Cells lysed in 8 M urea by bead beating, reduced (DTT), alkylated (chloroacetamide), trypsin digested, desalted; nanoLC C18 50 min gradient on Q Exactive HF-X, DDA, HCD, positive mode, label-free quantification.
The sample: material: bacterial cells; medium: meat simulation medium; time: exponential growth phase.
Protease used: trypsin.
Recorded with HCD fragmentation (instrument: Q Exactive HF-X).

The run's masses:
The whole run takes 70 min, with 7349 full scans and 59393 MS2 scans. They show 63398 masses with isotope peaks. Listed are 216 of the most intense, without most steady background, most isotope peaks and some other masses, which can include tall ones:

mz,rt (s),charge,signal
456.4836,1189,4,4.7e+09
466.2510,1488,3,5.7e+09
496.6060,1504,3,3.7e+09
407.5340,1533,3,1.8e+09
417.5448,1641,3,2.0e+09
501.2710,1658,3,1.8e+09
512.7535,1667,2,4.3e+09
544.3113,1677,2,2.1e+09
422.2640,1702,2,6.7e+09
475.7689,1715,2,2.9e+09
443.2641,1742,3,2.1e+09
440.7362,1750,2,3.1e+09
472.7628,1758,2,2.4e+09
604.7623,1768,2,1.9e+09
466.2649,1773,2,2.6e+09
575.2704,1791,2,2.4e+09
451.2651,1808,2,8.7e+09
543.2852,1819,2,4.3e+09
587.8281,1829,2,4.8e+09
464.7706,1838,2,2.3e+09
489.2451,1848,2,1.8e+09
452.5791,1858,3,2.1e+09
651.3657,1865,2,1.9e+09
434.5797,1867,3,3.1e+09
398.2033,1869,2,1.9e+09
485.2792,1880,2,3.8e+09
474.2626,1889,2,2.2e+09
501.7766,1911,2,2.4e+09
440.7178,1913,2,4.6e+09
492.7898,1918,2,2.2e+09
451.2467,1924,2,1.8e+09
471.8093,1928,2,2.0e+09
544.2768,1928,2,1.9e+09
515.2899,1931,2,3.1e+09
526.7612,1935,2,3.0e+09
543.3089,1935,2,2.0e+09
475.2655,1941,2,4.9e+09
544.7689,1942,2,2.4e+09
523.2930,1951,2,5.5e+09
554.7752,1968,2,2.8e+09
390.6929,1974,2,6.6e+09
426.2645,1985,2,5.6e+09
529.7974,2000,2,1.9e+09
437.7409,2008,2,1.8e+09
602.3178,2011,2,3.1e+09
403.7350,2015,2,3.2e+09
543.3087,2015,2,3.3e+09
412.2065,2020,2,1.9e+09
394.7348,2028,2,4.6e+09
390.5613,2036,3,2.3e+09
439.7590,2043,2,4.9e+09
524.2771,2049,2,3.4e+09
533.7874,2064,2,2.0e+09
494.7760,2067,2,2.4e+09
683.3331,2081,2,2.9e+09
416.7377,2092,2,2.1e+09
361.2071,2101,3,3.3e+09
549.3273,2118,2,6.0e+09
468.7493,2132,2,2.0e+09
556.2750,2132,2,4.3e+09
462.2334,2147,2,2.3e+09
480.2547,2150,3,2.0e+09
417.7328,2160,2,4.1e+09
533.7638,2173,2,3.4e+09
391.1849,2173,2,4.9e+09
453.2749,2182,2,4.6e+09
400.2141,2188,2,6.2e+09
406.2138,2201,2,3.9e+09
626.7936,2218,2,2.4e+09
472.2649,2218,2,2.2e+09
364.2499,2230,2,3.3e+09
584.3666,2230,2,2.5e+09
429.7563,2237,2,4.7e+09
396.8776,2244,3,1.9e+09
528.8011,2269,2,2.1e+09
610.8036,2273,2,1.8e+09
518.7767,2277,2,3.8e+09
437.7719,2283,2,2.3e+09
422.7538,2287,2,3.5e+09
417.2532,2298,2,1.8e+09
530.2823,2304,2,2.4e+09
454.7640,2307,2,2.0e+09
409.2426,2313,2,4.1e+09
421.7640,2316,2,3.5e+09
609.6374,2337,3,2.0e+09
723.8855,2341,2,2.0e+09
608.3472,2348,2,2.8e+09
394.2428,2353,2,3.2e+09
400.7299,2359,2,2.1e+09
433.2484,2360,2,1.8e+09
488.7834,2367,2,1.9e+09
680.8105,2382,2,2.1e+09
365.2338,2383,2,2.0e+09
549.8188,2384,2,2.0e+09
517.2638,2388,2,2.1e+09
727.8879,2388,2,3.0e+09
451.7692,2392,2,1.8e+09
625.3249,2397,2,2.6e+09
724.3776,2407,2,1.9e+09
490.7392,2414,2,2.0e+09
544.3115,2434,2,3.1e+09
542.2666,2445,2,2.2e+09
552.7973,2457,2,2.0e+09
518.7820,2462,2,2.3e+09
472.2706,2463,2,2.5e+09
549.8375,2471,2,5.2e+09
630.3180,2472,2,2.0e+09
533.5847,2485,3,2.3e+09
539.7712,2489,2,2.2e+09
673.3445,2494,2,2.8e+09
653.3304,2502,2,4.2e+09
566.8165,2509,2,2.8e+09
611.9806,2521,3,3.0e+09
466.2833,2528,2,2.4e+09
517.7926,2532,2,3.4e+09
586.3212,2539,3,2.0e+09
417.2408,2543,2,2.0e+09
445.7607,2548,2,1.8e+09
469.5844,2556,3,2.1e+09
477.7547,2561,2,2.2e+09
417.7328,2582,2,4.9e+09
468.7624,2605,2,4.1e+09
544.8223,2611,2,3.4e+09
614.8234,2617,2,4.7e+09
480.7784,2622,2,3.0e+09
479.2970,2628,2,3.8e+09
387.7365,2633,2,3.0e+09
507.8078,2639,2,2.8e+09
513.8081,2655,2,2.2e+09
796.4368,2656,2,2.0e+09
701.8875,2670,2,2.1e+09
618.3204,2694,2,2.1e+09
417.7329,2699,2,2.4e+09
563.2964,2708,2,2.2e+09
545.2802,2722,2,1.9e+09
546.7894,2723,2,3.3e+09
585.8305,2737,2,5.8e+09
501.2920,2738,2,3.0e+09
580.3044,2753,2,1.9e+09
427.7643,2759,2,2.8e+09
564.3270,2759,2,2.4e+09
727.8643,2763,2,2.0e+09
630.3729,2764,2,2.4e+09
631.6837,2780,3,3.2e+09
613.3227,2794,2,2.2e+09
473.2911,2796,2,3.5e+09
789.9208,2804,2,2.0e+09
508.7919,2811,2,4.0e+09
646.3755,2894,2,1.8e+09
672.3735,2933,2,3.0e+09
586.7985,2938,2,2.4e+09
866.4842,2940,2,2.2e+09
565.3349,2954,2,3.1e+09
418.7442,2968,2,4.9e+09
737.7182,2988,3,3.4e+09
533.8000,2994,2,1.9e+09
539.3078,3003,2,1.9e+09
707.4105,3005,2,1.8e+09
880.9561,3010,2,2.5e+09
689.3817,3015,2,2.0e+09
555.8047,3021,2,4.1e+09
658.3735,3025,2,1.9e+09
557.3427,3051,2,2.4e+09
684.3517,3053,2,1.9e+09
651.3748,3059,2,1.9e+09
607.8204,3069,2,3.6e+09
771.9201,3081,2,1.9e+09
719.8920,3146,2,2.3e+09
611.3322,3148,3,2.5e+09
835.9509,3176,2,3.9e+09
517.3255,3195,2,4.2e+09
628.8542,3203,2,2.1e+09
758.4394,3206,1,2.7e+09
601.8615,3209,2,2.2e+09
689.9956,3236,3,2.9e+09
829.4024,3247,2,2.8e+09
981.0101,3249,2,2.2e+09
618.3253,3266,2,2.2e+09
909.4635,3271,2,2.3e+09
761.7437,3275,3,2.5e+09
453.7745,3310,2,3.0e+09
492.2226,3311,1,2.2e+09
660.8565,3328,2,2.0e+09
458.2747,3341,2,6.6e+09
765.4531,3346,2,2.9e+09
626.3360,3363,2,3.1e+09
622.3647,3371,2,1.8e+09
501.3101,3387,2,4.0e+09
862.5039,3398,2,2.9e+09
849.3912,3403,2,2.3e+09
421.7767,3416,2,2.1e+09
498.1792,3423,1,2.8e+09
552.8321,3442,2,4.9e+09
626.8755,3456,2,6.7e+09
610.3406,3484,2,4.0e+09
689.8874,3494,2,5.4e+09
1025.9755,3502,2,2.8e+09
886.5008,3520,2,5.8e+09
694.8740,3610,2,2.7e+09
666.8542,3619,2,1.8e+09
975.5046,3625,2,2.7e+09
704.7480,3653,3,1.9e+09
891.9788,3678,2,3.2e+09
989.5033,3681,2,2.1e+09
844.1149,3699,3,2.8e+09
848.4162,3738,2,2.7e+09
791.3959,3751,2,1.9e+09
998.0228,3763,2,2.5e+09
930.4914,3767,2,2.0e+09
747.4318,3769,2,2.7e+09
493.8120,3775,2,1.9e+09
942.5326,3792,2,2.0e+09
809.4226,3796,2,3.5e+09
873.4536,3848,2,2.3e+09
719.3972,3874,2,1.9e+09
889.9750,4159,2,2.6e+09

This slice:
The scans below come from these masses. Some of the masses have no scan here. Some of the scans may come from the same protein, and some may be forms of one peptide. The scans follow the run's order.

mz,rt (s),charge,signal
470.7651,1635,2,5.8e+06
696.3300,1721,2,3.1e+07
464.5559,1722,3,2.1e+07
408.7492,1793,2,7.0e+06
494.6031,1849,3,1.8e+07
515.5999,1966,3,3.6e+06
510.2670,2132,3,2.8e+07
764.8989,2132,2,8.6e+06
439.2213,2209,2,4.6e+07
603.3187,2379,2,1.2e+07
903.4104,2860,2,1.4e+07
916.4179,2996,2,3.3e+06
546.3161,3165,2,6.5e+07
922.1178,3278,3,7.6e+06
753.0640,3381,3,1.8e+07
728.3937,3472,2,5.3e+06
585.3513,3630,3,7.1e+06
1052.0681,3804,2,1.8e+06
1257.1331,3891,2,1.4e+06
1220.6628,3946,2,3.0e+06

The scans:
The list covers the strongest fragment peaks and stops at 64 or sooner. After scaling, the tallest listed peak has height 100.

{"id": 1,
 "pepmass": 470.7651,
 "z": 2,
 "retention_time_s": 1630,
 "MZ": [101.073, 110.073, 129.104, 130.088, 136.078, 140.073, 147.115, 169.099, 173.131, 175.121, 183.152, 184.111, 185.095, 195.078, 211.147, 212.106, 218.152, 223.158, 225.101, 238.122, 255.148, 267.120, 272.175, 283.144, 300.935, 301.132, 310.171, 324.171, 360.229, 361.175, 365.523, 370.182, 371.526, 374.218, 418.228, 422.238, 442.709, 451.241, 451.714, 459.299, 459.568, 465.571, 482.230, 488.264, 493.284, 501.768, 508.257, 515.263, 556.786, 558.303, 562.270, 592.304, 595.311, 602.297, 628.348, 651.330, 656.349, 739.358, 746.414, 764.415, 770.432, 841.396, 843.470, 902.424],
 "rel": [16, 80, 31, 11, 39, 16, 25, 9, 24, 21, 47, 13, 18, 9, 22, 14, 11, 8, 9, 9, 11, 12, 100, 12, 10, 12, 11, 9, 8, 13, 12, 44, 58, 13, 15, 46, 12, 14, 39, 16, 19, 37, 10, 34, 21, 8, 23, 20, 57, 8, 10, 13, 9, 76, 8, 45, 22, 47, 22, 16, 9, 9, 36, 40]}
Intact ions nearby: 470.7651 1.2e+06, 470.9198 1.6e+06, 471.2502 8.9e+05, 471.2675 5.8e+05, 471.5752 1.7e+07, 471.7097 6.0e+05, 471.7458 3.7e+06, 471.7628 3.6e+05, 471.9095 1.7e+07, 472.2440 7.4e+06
Likeliest peptide: PPSEALQAK
Probability: 0.85
Source protein: ABC-F family ATP-binding cassette domain-containing protein (KIJ12_05520, A0A9Q3SYX3)
Interpreted peaks: 422.238 y(8)^2; 843.470 y(8); 129.104 y(1)-18; 147.115 y(1); 746.414 y(7); 101.073 immonium Q; 459.299 y(4); 130.088 y(1)-17; 218.152 y(2); 482.230 b(5)

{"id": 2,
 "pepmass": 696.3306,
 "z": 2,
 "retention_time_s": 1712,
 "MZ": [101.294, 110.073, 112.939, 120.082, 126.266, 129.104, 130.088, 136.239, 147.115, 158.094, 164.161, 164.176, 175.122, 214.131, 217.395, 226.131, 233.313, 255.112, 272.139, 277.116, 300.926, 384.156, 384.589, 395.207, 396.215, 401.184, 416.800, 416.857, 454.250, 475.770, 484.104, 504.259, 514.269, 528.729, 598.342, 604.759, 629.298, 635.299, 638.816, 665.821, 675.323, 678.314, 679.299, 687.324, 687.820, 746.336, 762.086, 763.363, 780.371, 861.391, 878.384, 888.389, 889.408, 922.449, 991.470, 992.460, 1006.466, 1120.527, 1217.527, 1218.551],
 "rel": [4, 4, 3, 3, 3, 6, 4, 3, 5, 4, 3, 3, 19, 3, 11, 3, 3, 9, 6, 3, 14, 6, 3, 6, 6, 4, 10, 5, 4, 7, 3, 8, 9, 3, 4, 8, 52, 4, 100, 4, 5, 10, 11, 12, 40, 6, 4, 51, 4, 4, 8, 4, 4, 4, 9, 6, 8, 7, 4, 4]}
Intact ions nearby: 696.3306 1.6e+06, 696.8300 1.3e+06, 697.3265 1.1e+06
Likeliest peptide: DRELDQMSGGQR
Probability: 0.99
Source protein: ABC-F family ATP-binding cassette domain-containing protein (KIJ12_05520, A0A9Q3SYX3)
Interpreted peaks: 638.816 y(11)^2; 629.298 b(5); 763.363 y(7); 687.820 precursor-17^2; 175.122 y(1); 687.324 precursor-18^2; 514.269 b(4); 255.112 b(2)-17; 991.470 y(9); 878.384 y(8); 504.259 y(5); 1120.527 y(10); 384.156 b(3)-17; 746.336 y(7)-17; 272.139 b(2); 888.389 b(7); 1217.527 b(11); 401.184 b(3); 158.094 y(1)-17; 635.299 y(6)

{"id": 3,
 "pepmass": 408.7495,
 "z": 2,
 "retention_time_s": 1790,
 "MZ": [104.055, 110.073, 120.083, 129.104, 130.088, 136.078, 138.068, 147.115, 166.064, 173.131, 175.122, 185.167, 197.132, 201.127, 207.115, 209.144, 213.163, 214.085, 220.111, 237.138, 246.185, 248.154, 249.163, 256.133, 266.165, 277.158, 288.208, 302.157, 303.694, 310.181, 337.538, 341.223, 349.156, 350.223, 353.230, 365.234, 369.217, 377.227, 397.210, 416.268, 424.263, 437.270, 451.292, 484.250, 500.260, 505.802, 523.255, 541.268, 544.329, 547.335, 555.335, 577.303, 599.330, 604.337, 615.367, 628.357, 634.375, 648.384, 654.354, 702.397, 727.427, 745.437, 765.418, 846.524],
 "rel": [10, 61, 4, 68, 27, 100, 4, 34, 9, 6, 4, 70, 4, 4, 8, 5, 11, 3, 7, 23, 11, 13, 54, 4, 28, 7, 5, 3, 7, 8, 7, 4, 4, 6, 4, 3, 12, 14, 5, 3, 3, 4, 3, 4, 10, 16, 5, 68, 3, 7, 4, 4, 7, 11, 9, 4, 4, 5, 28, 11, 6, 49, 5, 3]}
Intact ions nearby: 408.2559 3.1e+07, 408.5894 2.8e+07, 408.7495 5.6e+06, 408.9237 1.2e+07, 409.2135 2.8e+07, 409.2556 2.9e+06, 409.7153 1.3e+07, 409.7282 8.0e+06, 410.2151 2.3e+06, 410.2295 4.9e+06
Likeliest peptide: LSAQIQR via the M+1 peak
Probability: 0.55
Other possibilities: LSAQLQR via the M+1 peak, 0.10
Source protein: COG0488: ATPase components of ABC transporters with duplicated ATPase domains (C122C_0054, A0ABP2BAE8), if the peptide is right
Interpreted peaks, taking the likeliest candidate: 702.397 y(6); 615.367 y(5); 173.131 a(2); 201.127 b(2); 175.122 y(1); 416.268 y(3); 544.329 y(4)

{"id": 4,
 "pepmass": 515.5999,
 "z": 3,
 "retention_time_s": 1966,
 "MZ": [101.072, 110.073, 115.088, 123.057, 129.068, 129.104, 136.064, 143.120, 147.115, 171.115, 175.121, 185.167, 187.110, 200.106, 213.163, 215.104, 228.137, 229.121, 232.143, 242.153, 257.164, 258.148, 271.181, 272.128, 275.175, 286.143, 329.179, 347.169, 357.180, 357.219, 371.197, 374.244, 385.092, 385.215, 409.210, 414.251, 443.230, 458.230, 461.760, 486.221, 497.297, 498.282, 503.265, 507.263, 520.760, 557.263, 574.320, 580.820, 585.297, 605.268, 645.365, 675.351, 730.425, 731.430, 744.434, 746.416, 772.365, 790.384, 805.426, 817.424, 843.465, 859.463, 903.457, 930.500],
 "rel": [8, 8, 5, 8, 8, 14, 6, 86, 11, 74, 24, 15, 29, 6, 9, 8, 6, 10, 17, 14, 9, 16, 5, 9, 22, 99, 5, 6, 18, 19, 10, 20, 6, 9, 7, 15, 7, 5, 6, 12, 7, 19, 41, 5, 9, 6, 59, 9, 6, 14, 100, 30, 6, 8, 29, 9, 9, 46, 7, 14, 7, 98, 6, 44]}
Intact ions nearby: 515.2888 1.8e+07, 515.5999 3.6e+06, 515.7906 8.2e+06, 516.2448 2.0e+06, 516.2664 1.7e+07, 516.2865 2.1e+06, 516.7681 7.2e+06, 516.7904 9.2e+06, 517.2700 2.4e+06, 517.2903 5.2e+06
Compared with scan 1, the neutral mass is about 604.26 Da heavier. Recurring here: that scan's y(1), y(7) and y(8).
Likeliest peptide: M(ox)DKVDPPSEALQAK
Probability: 0.85
Source protein: ABC-F family ATP-binding cassette domain-containing protein (KIJ12_05520, A0A9Q3SYX3)
Interpreted peaks: 605.268 b(5); 147.115 y(1); 746.416 y(7); 101.072 immonium Q; 843.465 y(8); 461.760 y(9)-18^2; 329.179 y(3)-17

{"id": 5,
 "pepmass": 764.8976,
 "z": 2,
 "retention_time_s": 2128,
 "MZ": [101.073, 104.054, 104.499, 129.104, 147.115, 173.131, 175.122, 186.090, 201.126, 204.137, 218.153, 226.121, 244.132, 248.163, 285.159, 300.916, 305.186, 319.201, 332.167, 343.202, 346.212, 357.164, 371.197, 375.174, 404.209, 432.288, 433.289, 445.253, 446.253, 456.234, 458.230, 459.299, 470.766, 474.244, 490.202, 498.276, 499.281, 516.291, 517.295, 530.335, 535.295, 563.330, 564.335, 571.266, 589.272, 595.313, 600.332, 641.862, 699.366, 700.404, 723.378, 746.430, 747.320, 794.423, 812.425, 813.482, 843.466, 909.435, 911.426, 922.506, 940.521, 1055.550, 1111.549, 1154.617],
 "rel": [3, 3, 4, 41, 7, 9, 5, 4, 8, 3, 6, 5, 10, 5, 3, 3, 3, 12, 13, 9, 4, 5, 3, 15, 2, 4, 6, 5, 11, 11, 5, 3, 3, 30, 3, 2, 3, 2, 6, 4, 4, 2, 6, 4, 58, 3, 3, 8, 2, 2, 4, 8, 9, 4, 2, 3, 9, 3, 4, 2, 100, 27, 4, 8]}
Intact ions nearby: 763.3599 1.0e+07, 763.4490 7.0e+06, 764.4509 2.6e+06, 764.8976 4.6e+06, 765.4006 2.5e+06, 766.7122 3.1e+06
Against scan 4, the neutral mass is about 16.00 Da lighter. Recurring here: scan 4's y(1) and y(8). Moved by the same mass: that scan's b(5) to 589.272.
Likeliest peptide: MDKVDPPSEALQAK
Probability: 0.99
Source protein: ABC-F family ATP-binding cassette domain-containing protein (KIJ12_05520, A0A9Q3SYX3)
Interpreted peaks: 940.521 y(9); 589.272 b(5); 129.104 y(1)-18; 474.244 b(4); 1055.550 y(10); 375.174 b(3); 456.234 b(4)-18; 244.132 internal DK; 343.202 internal DKV; 843.466 y(8); 641.862 y(12)^2; 201.126 y(2)-17; 1154.617 y(11); 147.115 y(1); 218.153 y(2); 357.164 b(3)-18; 458.230 internal DKVD; 571.266 b(5)-18; 346.212 y(3); 530.335 y(5); 470.766 y(9)^2; 104.054 immonium M; 101.073 immonium Q; 595.313 internal PPSEAL; 459.299 y(4); 922.506 y(9)-18

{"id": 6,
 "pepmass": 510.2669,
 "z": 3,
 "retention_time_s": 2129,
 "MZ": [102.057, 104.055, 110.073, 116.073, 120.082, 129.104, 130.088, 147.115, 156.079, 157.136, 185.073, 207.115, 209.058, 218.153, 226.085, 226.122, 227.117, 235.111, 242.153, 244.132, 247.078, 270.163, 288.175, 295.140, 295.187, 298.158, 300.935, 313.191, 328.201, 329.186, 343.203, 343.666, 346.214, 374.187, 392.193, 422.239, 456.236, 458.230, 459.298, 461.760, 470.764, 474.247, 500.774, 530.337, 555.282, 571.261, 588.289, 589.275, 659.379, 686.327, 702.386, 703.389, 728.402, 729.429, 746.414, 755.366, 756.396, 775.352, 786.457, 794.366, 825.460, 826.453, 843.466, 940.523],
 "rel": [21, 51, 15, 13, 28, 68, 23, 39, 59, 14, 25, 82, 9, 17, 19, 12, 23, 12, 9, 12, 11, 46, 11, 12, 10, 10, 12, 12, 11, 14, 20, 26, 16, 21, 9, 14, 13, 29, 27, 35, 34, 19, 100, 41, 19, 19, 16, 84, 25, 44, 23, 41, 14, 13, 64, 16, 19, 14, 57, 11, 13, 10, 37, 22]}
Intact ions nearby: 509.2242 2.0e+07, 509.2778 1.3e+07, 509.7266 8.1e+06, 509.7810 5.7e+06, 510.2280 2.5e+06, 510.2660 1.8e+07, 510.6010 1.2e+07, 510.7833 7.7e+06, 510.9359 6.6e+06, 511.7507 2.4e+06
The same neutral mass as scan 5, in a different charge state and at about the same time. The peaks in common include that scan's y(1), y(2), y(3), y(4), y(5), y(8), y(9) and y(9)^2.
Likeliest peptide: MDKVDPPSEALQAK
Probability: 0.99
Source protein: ABC-F family ATP-binding cassette domain-containing protein (KIJ12_05520, A0A9Q3SYX3)
Interpreted peaks: 589.275 b(5); 129.104 y(1)-18; 746.414 y(7); 104.055 immonium M; 686.327 b(6); 530.337 y(5); 147.115 y(1); 843.466 y(8); 461.760 y(9)-18^2; 470.764 y(9)^2; 458.230 internal DKVD; 459.298 y(4); 343.666 b(6)^2; 659.379 y(6); 130.088 y(1)-17; 940.523 y(9); 102.057 immonium E; 343.203 internal DKV; 474.247 b(4); 571.261 b(5)-18; 218.153 y(2); 346.214 y(3); 422.239 y(8)^2; 329.186 y(3)-17; 728.402 y(7)-18; 456.236 b(4)-18; 825.460 y(8)-18; 313.191 internal ALQ; 295.140 b(5)^2; 244.132 internal DK; 328.201 y(3)-18; 247.078 b(2); 392.193 b(7)^2; 242.153 internal LQ

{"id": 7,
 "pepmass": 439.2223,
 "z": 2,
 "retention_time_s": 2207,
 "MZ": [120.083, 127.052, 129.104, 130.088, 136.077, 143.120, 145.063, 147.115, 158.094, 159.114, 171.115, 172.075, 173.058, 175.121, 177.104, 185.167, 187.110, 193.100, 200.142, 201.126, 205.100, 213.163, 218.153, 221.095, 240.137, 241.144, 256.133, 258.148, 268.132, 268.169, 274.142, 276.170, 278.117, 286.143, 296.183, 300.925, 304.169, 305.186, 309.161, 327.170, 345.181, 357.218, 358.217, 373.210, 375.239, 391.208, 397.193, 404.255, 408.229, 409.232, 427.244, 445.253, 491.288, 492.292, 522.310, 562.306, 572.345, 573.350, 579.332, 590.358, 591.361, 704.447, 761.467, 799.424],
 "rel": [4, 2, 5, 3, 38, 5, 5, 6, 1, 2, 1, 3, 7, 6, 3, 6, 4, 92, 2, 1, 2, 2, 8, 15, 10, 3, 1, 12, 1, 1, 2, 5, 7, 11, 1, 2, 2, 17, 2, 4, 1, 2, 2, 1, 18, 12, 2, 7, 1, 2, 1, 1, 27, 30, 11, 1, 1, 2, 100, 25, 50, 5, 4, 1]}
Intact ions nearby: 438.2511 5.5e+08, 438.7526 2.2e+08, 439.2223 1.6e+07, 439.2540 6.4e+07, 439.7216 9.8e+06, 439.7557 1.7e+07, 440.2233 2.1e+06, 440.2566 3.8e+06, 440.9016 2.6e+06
Likeliest peptide: no reliable match

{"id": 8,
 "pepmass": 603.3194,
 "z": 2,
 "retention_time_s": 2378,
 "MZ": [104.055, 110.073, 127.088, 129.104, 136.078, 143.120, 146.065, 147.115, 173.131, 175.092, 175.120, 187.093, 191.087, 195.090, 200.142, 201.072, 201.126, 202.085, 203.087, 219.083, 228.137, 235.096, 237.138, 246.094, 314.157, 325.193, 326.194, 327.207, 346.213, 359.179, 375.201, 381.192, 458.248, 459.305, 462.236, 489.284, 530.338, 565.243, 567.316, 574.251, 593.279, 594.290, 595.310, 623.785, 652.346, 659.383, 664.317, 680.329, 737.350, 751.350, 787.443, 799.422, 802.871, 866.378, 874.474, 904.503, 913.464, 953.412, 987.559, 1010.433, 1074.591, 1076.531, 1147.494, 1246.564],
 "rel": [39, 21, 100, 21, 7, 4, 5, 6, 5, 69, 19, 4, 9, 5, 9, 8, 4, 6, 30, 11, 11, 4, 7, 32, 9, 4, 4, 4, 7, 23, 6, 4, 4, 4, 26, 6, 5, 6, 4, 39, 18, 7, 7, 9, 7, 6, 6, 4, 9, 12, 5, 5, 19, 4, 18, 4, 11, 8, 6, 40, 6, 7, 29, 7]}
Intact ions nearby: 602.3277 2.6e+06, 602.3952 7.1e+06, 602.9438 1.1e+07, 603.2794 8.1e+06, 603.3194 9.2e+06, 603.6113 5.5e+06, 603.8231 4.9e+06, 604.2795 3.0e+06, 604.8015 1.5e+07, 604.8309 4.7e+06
Likeliest peptide: MSLSQEALAQK
Probability: 0.99
Source protein: COG0488: ATPase components of ABC transporters with duplicated ATPase domains (C122C_0054, A0ABP2BAE8)
Interpreted peaks: 104.055 immonium M; 129.104 y(1)-18; 874.474 y(8); 219.083 b(2); 913.464 b(9)-18; 314.157 b(3)-18; 191.087 a(2); 201.072 b(2)-18; 346.213 y(3); 147.115 y(1); 659.383 y(6); 987.559 y(9); 1074.591 y(10); 530.338 y(5); 787.443 y(7)
Further peaks fit a co-eluting peptide: AMMNIVHGSDSAMSAER [z=3] - 175.120 y(1); 203.087 b(2); 375.201 y(3); 462.236 y(4); 593.279 y(5); 664.317 y(6); 751.350 y(7); 866.378 y(8); 953.412 y(9); 1010.433 y(10); 1147.494 y(11); 1246.564 y(12)

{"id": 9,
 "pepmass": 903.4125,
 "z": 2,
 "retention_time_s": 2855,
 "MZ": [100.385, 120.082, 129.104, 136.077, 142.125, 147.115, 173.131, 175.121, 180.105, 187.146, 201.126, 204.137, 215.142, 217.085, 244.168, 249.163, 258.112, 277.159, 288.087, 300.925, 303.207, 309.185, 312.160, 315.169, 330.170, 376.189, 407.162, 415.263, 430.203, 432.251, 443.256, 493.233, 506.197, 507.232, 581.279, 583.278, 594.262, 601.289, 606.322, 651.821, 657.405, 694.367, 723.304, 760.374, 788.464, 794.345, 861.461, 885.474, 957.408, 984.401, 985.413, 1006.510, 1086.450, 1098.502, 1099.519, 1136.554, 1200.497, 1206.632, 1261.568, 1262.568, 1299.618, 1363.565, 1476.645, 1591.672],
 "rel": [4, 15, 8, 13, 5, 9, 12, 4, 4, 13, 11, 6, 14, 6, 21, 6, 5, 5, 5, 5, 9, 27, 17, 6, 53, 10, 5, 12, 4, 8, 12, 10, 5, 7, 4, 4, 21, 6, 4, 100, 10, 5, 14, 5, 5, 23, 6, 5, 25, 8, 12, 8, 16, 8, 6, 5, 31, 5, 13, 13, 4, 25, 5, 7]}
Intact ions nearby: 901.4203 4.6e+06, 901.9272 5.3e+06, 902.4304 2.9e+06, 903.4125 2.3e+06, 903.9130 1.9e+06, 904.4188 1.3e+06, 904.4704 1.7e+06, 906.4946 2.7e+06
Likeliest peptide: ITDLYNEYAESMNDK
Probability: 0.99
Source protein: ABC-F family ATP-binding cassette domain-containing protein (KIJ12_05520, A0A9Q3SYX3)
Interpreted peaks: 330.170 b(3); 1200.497 y(10); 957.408 y(8); 1363.565 y(11); 794.345 y(7); 594.262 y(5); 312.160 b(3)-18; 1086.450 y(9); 723.304 y(6); 215.142 b(2); 187.146 a(2); 136.077 immonium Y; 443.256 b(4); 415.263 a(4); 376.189 y(3); 493.233 internal TDLY; 147.115 y(1); 129.104 y(1)-18; 1591.672 y(13); 507.232 y(4); 217.085 internal TD; 249.163 internal LY-28; 407.162 internal YNE; 277.159 internal LY; 1476.645 y(12); 606.322 b(5)

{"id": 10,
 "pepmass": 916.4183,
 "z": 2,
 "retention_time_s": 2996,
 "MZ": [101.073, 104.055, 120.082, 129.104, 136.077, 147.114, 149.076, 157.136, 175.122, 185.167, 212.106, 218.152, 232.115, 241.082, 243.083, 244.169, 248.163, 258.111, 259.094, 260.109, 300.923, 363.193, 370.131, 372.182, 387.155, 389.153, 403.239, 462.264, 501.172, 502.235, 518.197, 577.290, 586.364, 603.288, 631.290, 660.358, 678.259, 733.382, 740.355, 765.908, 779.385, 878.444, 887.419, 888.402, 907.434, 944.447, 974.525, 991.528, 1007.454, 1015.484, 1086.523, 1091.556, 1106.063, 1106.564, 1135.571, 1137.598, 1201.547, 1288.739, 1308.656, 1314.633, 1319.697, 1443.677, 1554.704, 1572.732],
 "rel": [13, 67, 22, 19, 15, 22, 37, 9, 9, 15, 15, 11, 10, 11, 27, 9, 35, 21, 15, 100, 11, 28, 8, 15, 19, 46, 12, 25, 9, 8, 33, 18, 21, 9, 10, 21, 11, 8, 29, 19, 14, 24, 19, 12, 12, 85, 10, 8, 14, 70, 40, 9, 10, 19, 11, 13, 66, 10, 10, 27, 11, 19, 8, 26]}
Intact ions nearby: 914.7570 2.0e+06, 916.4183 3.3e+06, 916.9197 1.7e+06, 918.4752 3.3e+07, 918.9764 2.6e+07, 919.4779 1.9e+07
Likeliest peptide: MQEELDAAGFYDVDTK
Probability: 0.99
Source protein: ABC-F family ATP-binding cassette domain-containing protein (KIJ12_05520, A0A9Q3SYX3)
Interpreted peaks: 260.109 b(2); 944.447 y(8); 1015.484 y(9); 104.055 immonium M; 1201.547 y(11); 389.153 b(3); 1086.523 y(10); 248.163 y(2); 518.197 b(4); 740.355 y(6); 363.193 y(3); 1314.633 y(12); 243.083 b(2)-17; 1572.732 y(14); 462.264 y(4); 120.082 immonium F; 147.114 y(1); 258.111 internal QE; 887.419 y(7); 387.155 internal QEE; 129.104 y(1)-18; 1443.677 y(13); 577.290 y(5); 136.077 immonium Y; 259.094 internal EE; 372.182 internal EEL; 101.073 immonium Q; 241.082 internal EE-18; 232.115 a(2); 501.172 b(4)-17; 1554.704 y(14)-18

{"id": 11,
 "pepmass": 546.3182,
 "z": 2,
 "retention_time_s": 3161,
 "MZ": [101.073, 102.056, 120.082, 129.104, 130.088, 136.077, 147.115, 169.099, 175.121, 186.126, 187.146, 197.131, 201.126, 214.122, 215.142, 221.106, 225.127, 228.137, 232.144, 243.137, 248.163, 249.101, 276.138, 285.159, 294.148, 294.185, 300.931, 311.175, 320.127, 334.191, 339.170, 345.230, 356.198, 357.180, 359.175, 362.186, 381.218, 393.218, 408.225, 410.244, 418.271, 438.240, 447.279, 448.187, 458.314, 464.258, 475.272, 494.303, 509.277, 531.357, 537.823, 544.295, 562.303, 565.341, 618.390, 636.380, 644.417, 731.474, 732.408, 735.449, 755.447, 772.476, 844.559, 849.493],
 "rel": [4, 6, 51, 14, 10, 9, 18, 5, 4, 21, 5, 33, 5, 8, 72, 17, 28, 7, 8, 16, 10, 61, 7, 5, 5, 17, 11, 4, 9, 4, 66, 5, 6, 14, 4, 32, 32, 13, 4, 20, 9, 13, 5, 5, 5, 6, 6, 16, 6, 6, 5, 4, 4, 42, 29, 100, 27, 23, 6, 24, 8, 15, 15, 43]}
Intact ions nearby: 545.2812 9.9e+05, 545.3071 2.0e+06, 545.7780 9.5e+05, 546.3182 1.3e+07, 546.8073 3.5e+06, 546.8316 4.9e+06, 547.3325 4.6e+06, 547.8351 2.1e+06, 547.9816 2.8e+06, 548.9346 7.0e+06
Likeliest peptide: ELNVAALSFK
Probability: 0.99
Source protein: ABC-F family ATP-binding cassette domain-containing protein (KIJ12_05520, A0A9Q3SYX3)
Interpreted peaks: 636.380 y(6); 215.142 a(2); 339.170 b(3)-18; 120.082 immonium F; 849.493 y(8); 565.341 y(5); 381.218 y(3); 225.127 b(2)-18; 735.449 y(7); 186.126 internal NV-28; 147.115 y(1); 294.185 y(2); 494.303 y(4); 243.137 b(2); 357.180 b(3); 129.104 y(1)-18; 438.240 b(4)-18; 130.088 y(1)-17; 214.122 internal NV; 228.137 internal LN; 356.198 internal NVAA; 509.277 b(5)-18; 102.056 a(1); 285.159 internal NVA; 201.126 internal LS

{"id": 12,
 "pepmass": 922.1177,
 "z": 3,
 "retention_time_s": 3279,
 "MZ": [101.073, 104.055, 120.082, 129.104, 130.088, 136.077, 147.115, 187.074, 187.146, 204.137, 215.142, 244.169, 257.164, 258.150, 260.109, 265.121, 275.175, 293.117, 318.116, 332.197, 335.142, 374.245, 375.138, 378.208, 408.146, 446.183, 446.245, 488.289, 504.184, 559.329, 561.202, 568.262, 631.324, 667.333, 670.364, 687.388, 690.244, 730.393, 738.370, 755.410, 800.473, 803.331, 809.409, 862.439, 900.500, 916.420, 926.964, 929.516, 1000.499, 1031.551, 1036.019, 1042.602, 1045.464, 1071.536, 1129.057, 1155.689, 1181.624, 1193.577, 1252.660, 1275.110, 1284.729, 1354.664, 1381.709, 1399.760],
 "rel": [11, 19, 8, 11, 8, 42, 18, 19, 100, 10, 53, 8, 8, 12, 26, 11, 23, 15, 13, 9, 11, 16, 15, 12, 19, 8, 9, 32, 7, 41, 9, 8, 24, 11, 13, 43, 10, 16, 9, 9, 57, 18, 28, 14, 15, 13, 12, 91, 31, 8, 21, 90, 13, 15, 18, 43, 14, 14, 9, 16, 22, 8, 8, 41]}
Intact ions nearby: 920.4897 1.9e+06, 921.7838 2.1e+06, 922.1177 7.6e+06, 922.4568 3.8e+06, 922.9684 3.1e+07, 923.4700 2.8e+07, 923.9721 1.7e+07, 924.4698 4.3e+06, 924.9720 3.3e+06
Likeliest peptide: TLYEDAAFELQQGEHMGIVGQNGAGK via the M+1 peak
Probability: 0.99
Source protein: ABC-F family ATP-binding cassette domain-containing protein (KIJ12_05520, A0A9Q3SYX3)
Interpreted peaks: 187.146 a(2); 215.142 b(2); 136.077 immonium Y; 1000.499 y(19)^2; 631.324 y(7); 275.175 y(3); 1036.019 y(20)^2; 408.146 internal YED; 104.055 immonium M; 147.115 y(1); 1129.057 y(22)^2; 1275.110 y(24)^2; 730.393 y(8); 1071.536 y(21)^2; 900.500 y(10); 1193.577 y(23)^2; 862.439 y(17)^2; 258.150 y(3)-17; 926.964 y(18)^2; 378.208 b(3); 129.104 y(1)-18; 101.073 immonium Q; 204.137 y(2); 332.197 y(4); 446.245 y(5); 1354.664 y(14); 257.164 y(3)-18; 130.088 y(1)-17; 1031.551 y(11); 120.082 immonium F

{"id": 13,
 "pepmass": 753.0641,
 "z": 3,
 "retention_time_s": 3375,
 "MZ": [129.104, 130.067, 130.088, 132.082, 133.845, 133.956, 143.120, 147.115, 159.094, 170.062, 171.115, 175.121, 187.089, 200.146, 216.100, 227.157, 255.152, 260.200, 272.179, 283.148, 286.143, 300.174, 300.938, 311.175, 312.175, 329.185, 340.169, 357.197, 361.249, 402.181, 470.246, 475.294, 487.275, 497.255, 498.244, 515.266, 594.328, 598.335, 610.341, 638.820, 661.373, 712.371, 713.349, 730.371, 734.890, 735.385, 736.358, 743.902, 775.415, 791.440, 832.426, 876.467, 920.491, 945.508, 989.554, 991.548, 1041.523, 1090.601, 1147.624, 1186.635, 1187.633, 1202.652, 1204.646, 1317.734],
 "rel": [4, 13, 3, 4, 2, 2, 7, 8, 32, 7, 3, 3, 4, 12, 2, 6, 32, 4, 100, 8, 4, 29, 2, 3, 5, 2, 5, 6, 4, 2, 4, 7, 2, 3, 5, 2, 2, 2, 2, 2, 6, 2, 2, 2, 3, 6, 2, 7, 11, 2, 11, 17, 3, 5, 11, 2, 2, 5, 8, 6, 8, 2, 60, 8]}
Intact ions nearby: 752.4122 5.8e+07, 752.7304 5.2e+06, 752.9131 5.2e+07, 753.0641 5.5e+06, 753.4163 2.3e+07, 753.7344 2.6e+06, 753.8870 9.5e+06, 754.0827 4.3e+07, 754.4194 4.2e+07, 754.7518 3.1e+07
Likeliest peptide: not identified

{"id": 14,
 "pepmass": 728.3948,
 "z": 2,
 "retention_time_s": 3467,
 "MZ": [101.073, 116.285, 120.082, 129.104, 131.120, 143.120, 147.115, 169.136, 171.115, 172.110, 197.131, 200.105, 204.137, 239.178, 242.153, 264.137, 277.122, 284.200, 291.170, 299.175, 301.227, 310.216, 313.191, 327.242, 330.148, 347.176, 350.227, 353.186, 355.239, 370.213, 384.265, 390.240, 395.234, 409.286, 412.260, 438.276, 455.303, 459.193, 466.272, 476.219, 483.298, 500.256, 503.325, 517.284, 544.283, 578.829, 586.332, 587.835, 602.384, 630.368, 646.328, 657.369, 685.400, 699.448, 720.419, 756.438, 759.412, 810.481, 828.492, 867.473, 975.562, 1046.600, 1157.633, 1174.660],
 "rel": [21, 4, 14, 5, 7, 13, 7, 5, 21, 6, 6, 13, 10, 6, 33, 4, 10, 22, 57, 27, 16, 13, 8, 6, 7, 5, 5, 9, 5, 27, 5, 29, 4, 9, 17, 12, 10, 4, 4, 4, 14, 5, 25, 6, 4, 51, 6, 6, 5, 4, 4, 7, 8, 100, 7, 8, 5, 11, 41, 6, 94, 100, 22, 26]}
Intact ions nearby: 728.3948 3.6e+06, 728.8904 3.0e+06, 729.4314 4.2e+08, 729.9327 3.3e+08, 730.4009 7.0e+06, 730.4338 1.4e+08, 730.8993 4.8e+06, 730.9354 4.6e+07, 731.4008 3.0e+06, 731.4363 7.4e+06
Likeliest peptide: unassigned

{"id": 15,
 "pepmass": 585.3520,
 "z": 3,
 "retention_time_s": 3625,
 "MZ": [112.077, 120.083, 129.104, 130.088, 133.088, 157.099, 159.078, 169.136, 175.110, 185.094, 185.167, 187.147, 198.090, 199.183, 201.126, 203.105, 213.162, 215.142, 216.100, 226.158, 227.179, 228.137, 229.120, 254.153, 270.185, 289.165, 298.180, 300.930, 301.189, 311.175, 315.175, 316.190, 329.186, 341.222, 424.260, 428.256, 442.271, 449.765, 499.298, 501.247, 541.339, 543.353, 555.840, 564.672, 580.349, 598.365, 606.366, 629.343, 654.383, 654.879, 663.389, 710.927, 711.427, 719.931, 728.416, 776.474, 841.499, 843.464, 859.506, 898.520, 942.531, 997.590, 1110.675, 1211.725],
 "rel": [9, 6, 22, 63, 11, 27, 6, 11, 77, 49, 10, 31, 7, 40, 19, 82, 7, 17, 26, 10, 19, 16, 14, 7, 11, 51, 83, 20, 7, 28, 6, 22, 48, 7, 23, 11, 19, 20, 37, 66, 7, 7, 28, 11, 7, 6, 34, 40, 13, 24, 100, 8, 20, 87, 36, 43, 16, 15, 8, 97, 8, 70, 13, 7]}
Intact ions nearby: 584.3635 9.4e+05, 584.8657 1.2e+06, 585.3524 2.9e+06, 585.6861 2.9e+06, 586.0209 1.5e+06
Likeliest peptide: TTIINTIVGLVKPDGGR
Probability: 0.99
Source protein: COG0488: ATPase components of ABC transporters with duplicated ATPase domains (C122C_0054, A0ABP2BAE8)
Interpreted peaks: 663.389 y(13)^2; 898.520 y(9); 719.931 y(14)^2; 298.180 b(3)-18; 203.105 b(2); 175.110 a(2); 997.590 y(10); 501.247 y(5); 289.165 y(3); 185.094 b(2)-18; 329.186 internal INT; 776.474 y(15)^2; 199.183 internal II-28; 629.343 y(6); 499.298 y(10)^2; 728.416 y(7); 606.366 y(12)^2; 187.147 internal TI-28; 555.840 y(11)^2; 311.175 internal INT-18; 157.099 internal VG; 216.100 internal NT; 654.879 y(13)-17^2; 316.190 b(3); 129.104 internal VG-28; 449.765 y(9)^2; 442.271 internal TIIN; 227.179 internal II; 215.142 internal TI; 228.137 internal IN; 841.499 y(8); 1110.675 y(11); 654.383 y(13)-18^2; 270.185 internal IVG; 428.256 internal NTIV; 226.158 internal KP; 185.167 internal IV-28; 710.927 y(14)-18^2; 198.090 internal NT-18; 213.162 internal IV; 341.222 internal IIN; 1211.725 y(12); 315.175 y(6)^2

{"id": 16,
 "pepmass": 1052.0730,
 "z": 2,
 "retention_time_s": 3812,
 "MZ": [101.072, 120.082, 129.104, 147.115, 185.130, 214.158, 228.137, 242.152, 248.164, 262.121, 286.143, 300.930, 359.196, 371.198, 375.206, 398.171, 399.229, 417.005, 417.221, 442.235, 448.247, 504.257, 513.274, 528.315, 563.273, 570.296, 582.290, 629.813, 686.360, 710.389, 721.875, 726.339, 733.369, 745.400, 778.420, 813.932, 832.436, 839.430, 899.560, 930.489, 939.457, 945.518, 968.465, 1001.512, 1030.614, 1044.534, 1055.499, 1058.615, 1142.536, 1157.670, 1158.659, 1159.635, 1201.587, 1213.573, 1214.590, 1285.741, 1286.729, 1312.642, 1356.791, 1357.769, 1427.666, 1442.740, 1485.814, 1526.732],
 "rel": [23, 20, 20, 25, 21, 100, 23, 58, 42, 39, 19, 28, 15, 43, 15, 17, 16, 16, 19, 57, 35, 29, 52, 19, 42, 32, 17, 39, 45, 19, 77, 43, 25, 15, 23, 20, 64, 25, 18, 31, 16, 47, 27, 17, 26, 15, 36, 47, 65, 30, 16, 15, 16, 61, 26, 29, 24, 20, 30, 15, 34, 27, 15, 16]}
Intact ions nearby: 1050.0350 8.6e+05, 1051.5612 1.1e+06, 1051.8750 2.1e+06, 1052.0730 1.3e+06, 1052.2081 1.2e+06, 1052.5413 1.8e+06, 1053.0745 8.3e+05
Likeliest peptide: FNLNEQAQVIISQLSGGQR via the M+1 peak
Probability: 0.90
Source protein: COG0488: ATPase components of ABC transporters with duplicated ATPase domains (C122C_0054, A0ABP2BAE8)
Interpreted peaks: 832.436 y(8); 945.518 y(9); 1058.615 y(10); 262.121 b(2); 1157.670 y(11); 504.257 y(5); 1285.741 y(12); 101.072 immonium Q; 120.082 immonium F; 417.221 y(4); 745.400 y(7); 375.206 b(3)

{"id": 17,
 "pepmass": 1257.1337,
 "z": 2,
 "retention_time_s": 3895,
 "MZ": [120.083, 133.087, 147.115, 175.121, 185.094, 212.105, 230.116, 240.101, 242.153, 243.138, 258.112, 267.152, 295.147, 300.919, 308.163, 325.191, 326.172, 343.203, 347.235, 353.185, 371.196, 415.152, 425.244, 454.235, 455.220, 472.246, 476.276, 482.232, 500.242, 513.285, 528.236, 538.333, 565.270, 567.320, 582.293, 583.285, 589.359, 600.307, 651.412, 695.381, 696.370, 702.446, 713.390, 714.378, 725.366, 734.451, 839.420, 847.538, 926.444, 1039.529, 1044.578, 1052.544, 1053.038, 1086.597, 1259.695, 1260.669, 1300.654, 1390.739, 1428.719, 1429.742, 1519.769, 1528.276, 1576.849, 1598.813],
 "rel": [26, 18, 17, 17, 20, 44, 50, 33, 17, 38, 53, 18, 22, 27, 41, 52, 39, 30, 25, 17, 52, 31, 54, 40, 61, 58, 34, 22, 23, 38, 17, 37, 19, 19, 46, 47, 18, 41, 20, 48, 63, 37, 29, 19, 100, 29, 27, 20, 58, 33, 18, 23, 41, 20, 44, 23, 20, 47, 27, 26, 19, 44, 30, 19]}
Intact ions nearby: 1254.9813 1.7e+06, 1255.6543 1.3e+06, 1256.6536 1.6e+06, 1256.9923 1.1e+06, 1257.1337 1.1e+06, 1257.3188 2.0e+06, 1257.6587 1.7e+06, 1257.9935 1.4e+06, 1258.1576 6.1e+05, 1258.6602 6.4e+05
Likeliest peptide: FFNPSDDLSVMSQENVLIESLK via the M+1 peak
Probability: 0.95
Source protein: COG0488: ATPase components of ABC transporters with duplicated ATPase domains (C122C_0054, A0ABP2BAE8)
Interpreted peaks: 1390.739 y(12); 1259.695 y(11); 1053.038 y(19)^2 isotope; 702.446 y(6); 476.276 y(4); 1576.849 y(14); 120.083 immonium F; 347.235 y(3); 1052.544 y(19)^2; 295.147 b(2); 267.152 a(2); 589.359 y(5); 147.115 y(1)

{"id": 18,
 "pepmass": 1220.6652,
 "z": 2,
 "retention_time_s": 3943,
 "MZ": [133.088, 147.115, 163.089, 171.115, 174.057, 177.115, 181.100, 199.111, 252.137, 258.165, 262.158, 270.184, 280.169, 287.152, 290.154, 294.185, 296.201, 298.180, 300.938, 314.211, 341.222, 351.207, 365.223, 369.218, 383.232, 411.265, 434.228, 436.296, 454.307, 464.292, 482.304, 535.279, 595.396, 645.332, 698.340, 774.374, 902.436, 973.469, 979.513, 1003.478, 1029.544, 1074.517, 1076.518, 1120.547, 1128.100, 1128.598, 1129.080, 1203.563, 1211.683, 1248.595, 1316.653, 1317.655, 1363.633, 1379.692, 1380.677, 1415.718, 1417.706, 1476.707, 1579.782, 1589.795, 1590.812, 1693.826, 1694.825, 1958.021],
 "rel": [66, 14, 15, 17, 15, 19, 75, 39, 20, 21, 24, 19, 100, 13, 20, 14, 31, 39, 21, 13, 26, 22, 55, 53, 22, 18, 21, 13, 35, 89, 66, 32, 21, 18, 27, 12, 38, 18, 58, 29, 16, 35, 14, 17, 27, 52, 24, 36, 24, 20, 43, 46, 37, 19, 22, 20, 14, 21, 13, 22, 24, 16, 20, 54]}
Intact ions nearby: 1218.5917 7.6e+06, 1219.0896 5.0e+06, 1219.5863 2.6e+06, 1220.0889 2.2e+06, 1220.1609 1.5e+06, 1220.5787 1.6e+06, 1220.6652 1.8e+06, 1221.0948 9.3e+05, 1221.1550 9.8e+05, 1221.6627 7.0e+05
Likeliest peptide: IAPTVPTGILIDQFAQESTYFK via the M+1 peak
Probability: 0.99
Source protein: Ribonuclease HIII (rnhC, A0ABM9V3E9)
Interpreted peaks: 280.169 internal PTV-18; 464.292 b(5)-18; 482.304 b(5); 979.513 y(17)^2; 365.223 b(4)-18; 1958.021 y(17); 369.218 internal APTV; 1128.598 y(20)^2 isotope; 298.180 internal PTV; 902.436 y(7); 1363.633 y(11); 454.307 a(5); 1128.100 y(20)^2; 1590.812 y(13) isotope; 383.232 b(4); 1589.795 y(13); 1476.707 y(12); 1248.595 y(10); 645.332 y(5); 973.469 y(8); 1120.547 y(9); 147.115 y(1); 294.185 y(2); 774.374 y(6)

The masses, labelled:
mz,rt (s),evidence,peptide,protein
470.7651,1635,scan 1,PPSEALQAK,ABC-F family ATP-binding cassette domain-containing protein (A0A9Q3SYX3)
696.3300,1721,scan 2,DRELDQMSGGQR,ABC-F family ATP-binding cassette domain-containing protein (A0A9Q3SYX3)
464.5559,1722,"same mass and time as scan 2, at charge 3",DRELDQMSGGQR,ABC-F family ATP-binding cassette domain-containing protein (A0A9Q3SYX3)
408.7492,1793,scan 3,LSAQIQR via the M+1 peak (uncertain),"COG0488: ATPase components of ABC transporters with duplicated ATPase domains (A0ABP2BAE8), if the peptide is right"
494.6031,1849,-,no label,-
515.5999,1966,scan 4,M(ox)DKVDPPSEALQAK,ABC-F family ATP-binding cassette domain-containing protein (A0A9Q3SYX3)
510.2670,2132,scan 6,MDKVDPPSEALQAK,ABC-F family ATP-binding cassette domain-containing protein (A0A9Q3SYX3)
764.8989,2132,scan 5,MDKVDPPSEALQAK,ABC-F family ATP-binding cassette domain-containing protein (A0A9Q3SYX3)
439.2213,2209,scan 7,no label,-
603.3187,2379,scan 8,MSLSQEALAQK,COG0488: ATPase components of ABC transporters with duplicated ATPase domains (A0ABP2BAE8)
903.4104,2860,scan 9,ITDLYNEYAESMNDK,ABC-F family ATP-binding cassette domain-containing protein (A0A9Q3SYX3)
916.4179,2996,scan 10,MQEELDAAGFYDVDTK,ABC-F family ATP-binding cassette domain-containing protein (A0A9Q3SYX3)
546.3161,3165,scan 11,ELNVAALSFK,ABC-F family ATP-binding cassette domain-containing protein (A0A9Q3SYX3)
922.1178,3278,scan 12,TLYEDAAFELQQGEHMGIVGQNGAGK via the M+1 peak,ABC-F family ATP-binding cassette domain-containing protein (A0A9Q3SYX3)
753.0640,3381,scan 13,no label,-
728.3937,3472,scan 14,no label,-
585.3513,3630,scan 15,TTIINTIVGLVKPDGGR,COG0488: ATPase components of ABC transporters with duplicated ATPase domains (A0ABP2BAE8)
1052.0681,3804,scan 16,FNLNEQAQVIISQLSGGQR via the M+1 peak,COG0488: ATPase components of ABC transporters with duplicated ATPase domains (A0ABP2BAE8)
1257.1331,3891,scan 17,FFNPSDDLSVMSQENVLIESLK via the M+1 peak,COG0488: ATPase components of ABC transporters with duplicated ATPase domains (A0ABP2BAE8)
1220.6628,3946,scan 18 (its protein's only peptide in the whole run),IAPTVPTGILIDQFAQESTYFK via the M+1 peak,rnhC (rests on one peptide)

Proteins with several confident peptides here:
- Scans 1, 2, 4, 5, 6, 9, 10, 11 and 12: 7 peptides of ABC-F family ATP-binding cassette domain-containing protein (KIJ12_05520, A0A9Q3SYX3). These scans cover residues 17-42, 101-115, 123-138, 154-165, 296-309 and 505-514 of its 518 residues.
- Scans 8, 15, 16 and 17: 4 peptides of COG0488: ATPase components of ABC transporters with duplicated ATPase domains (C122C_0054, A0ABP2BAE8). These scans cover residues 16-26, 113-129, 133-154 and 181-199 of its 296 residues. Scan 3 may belong here too.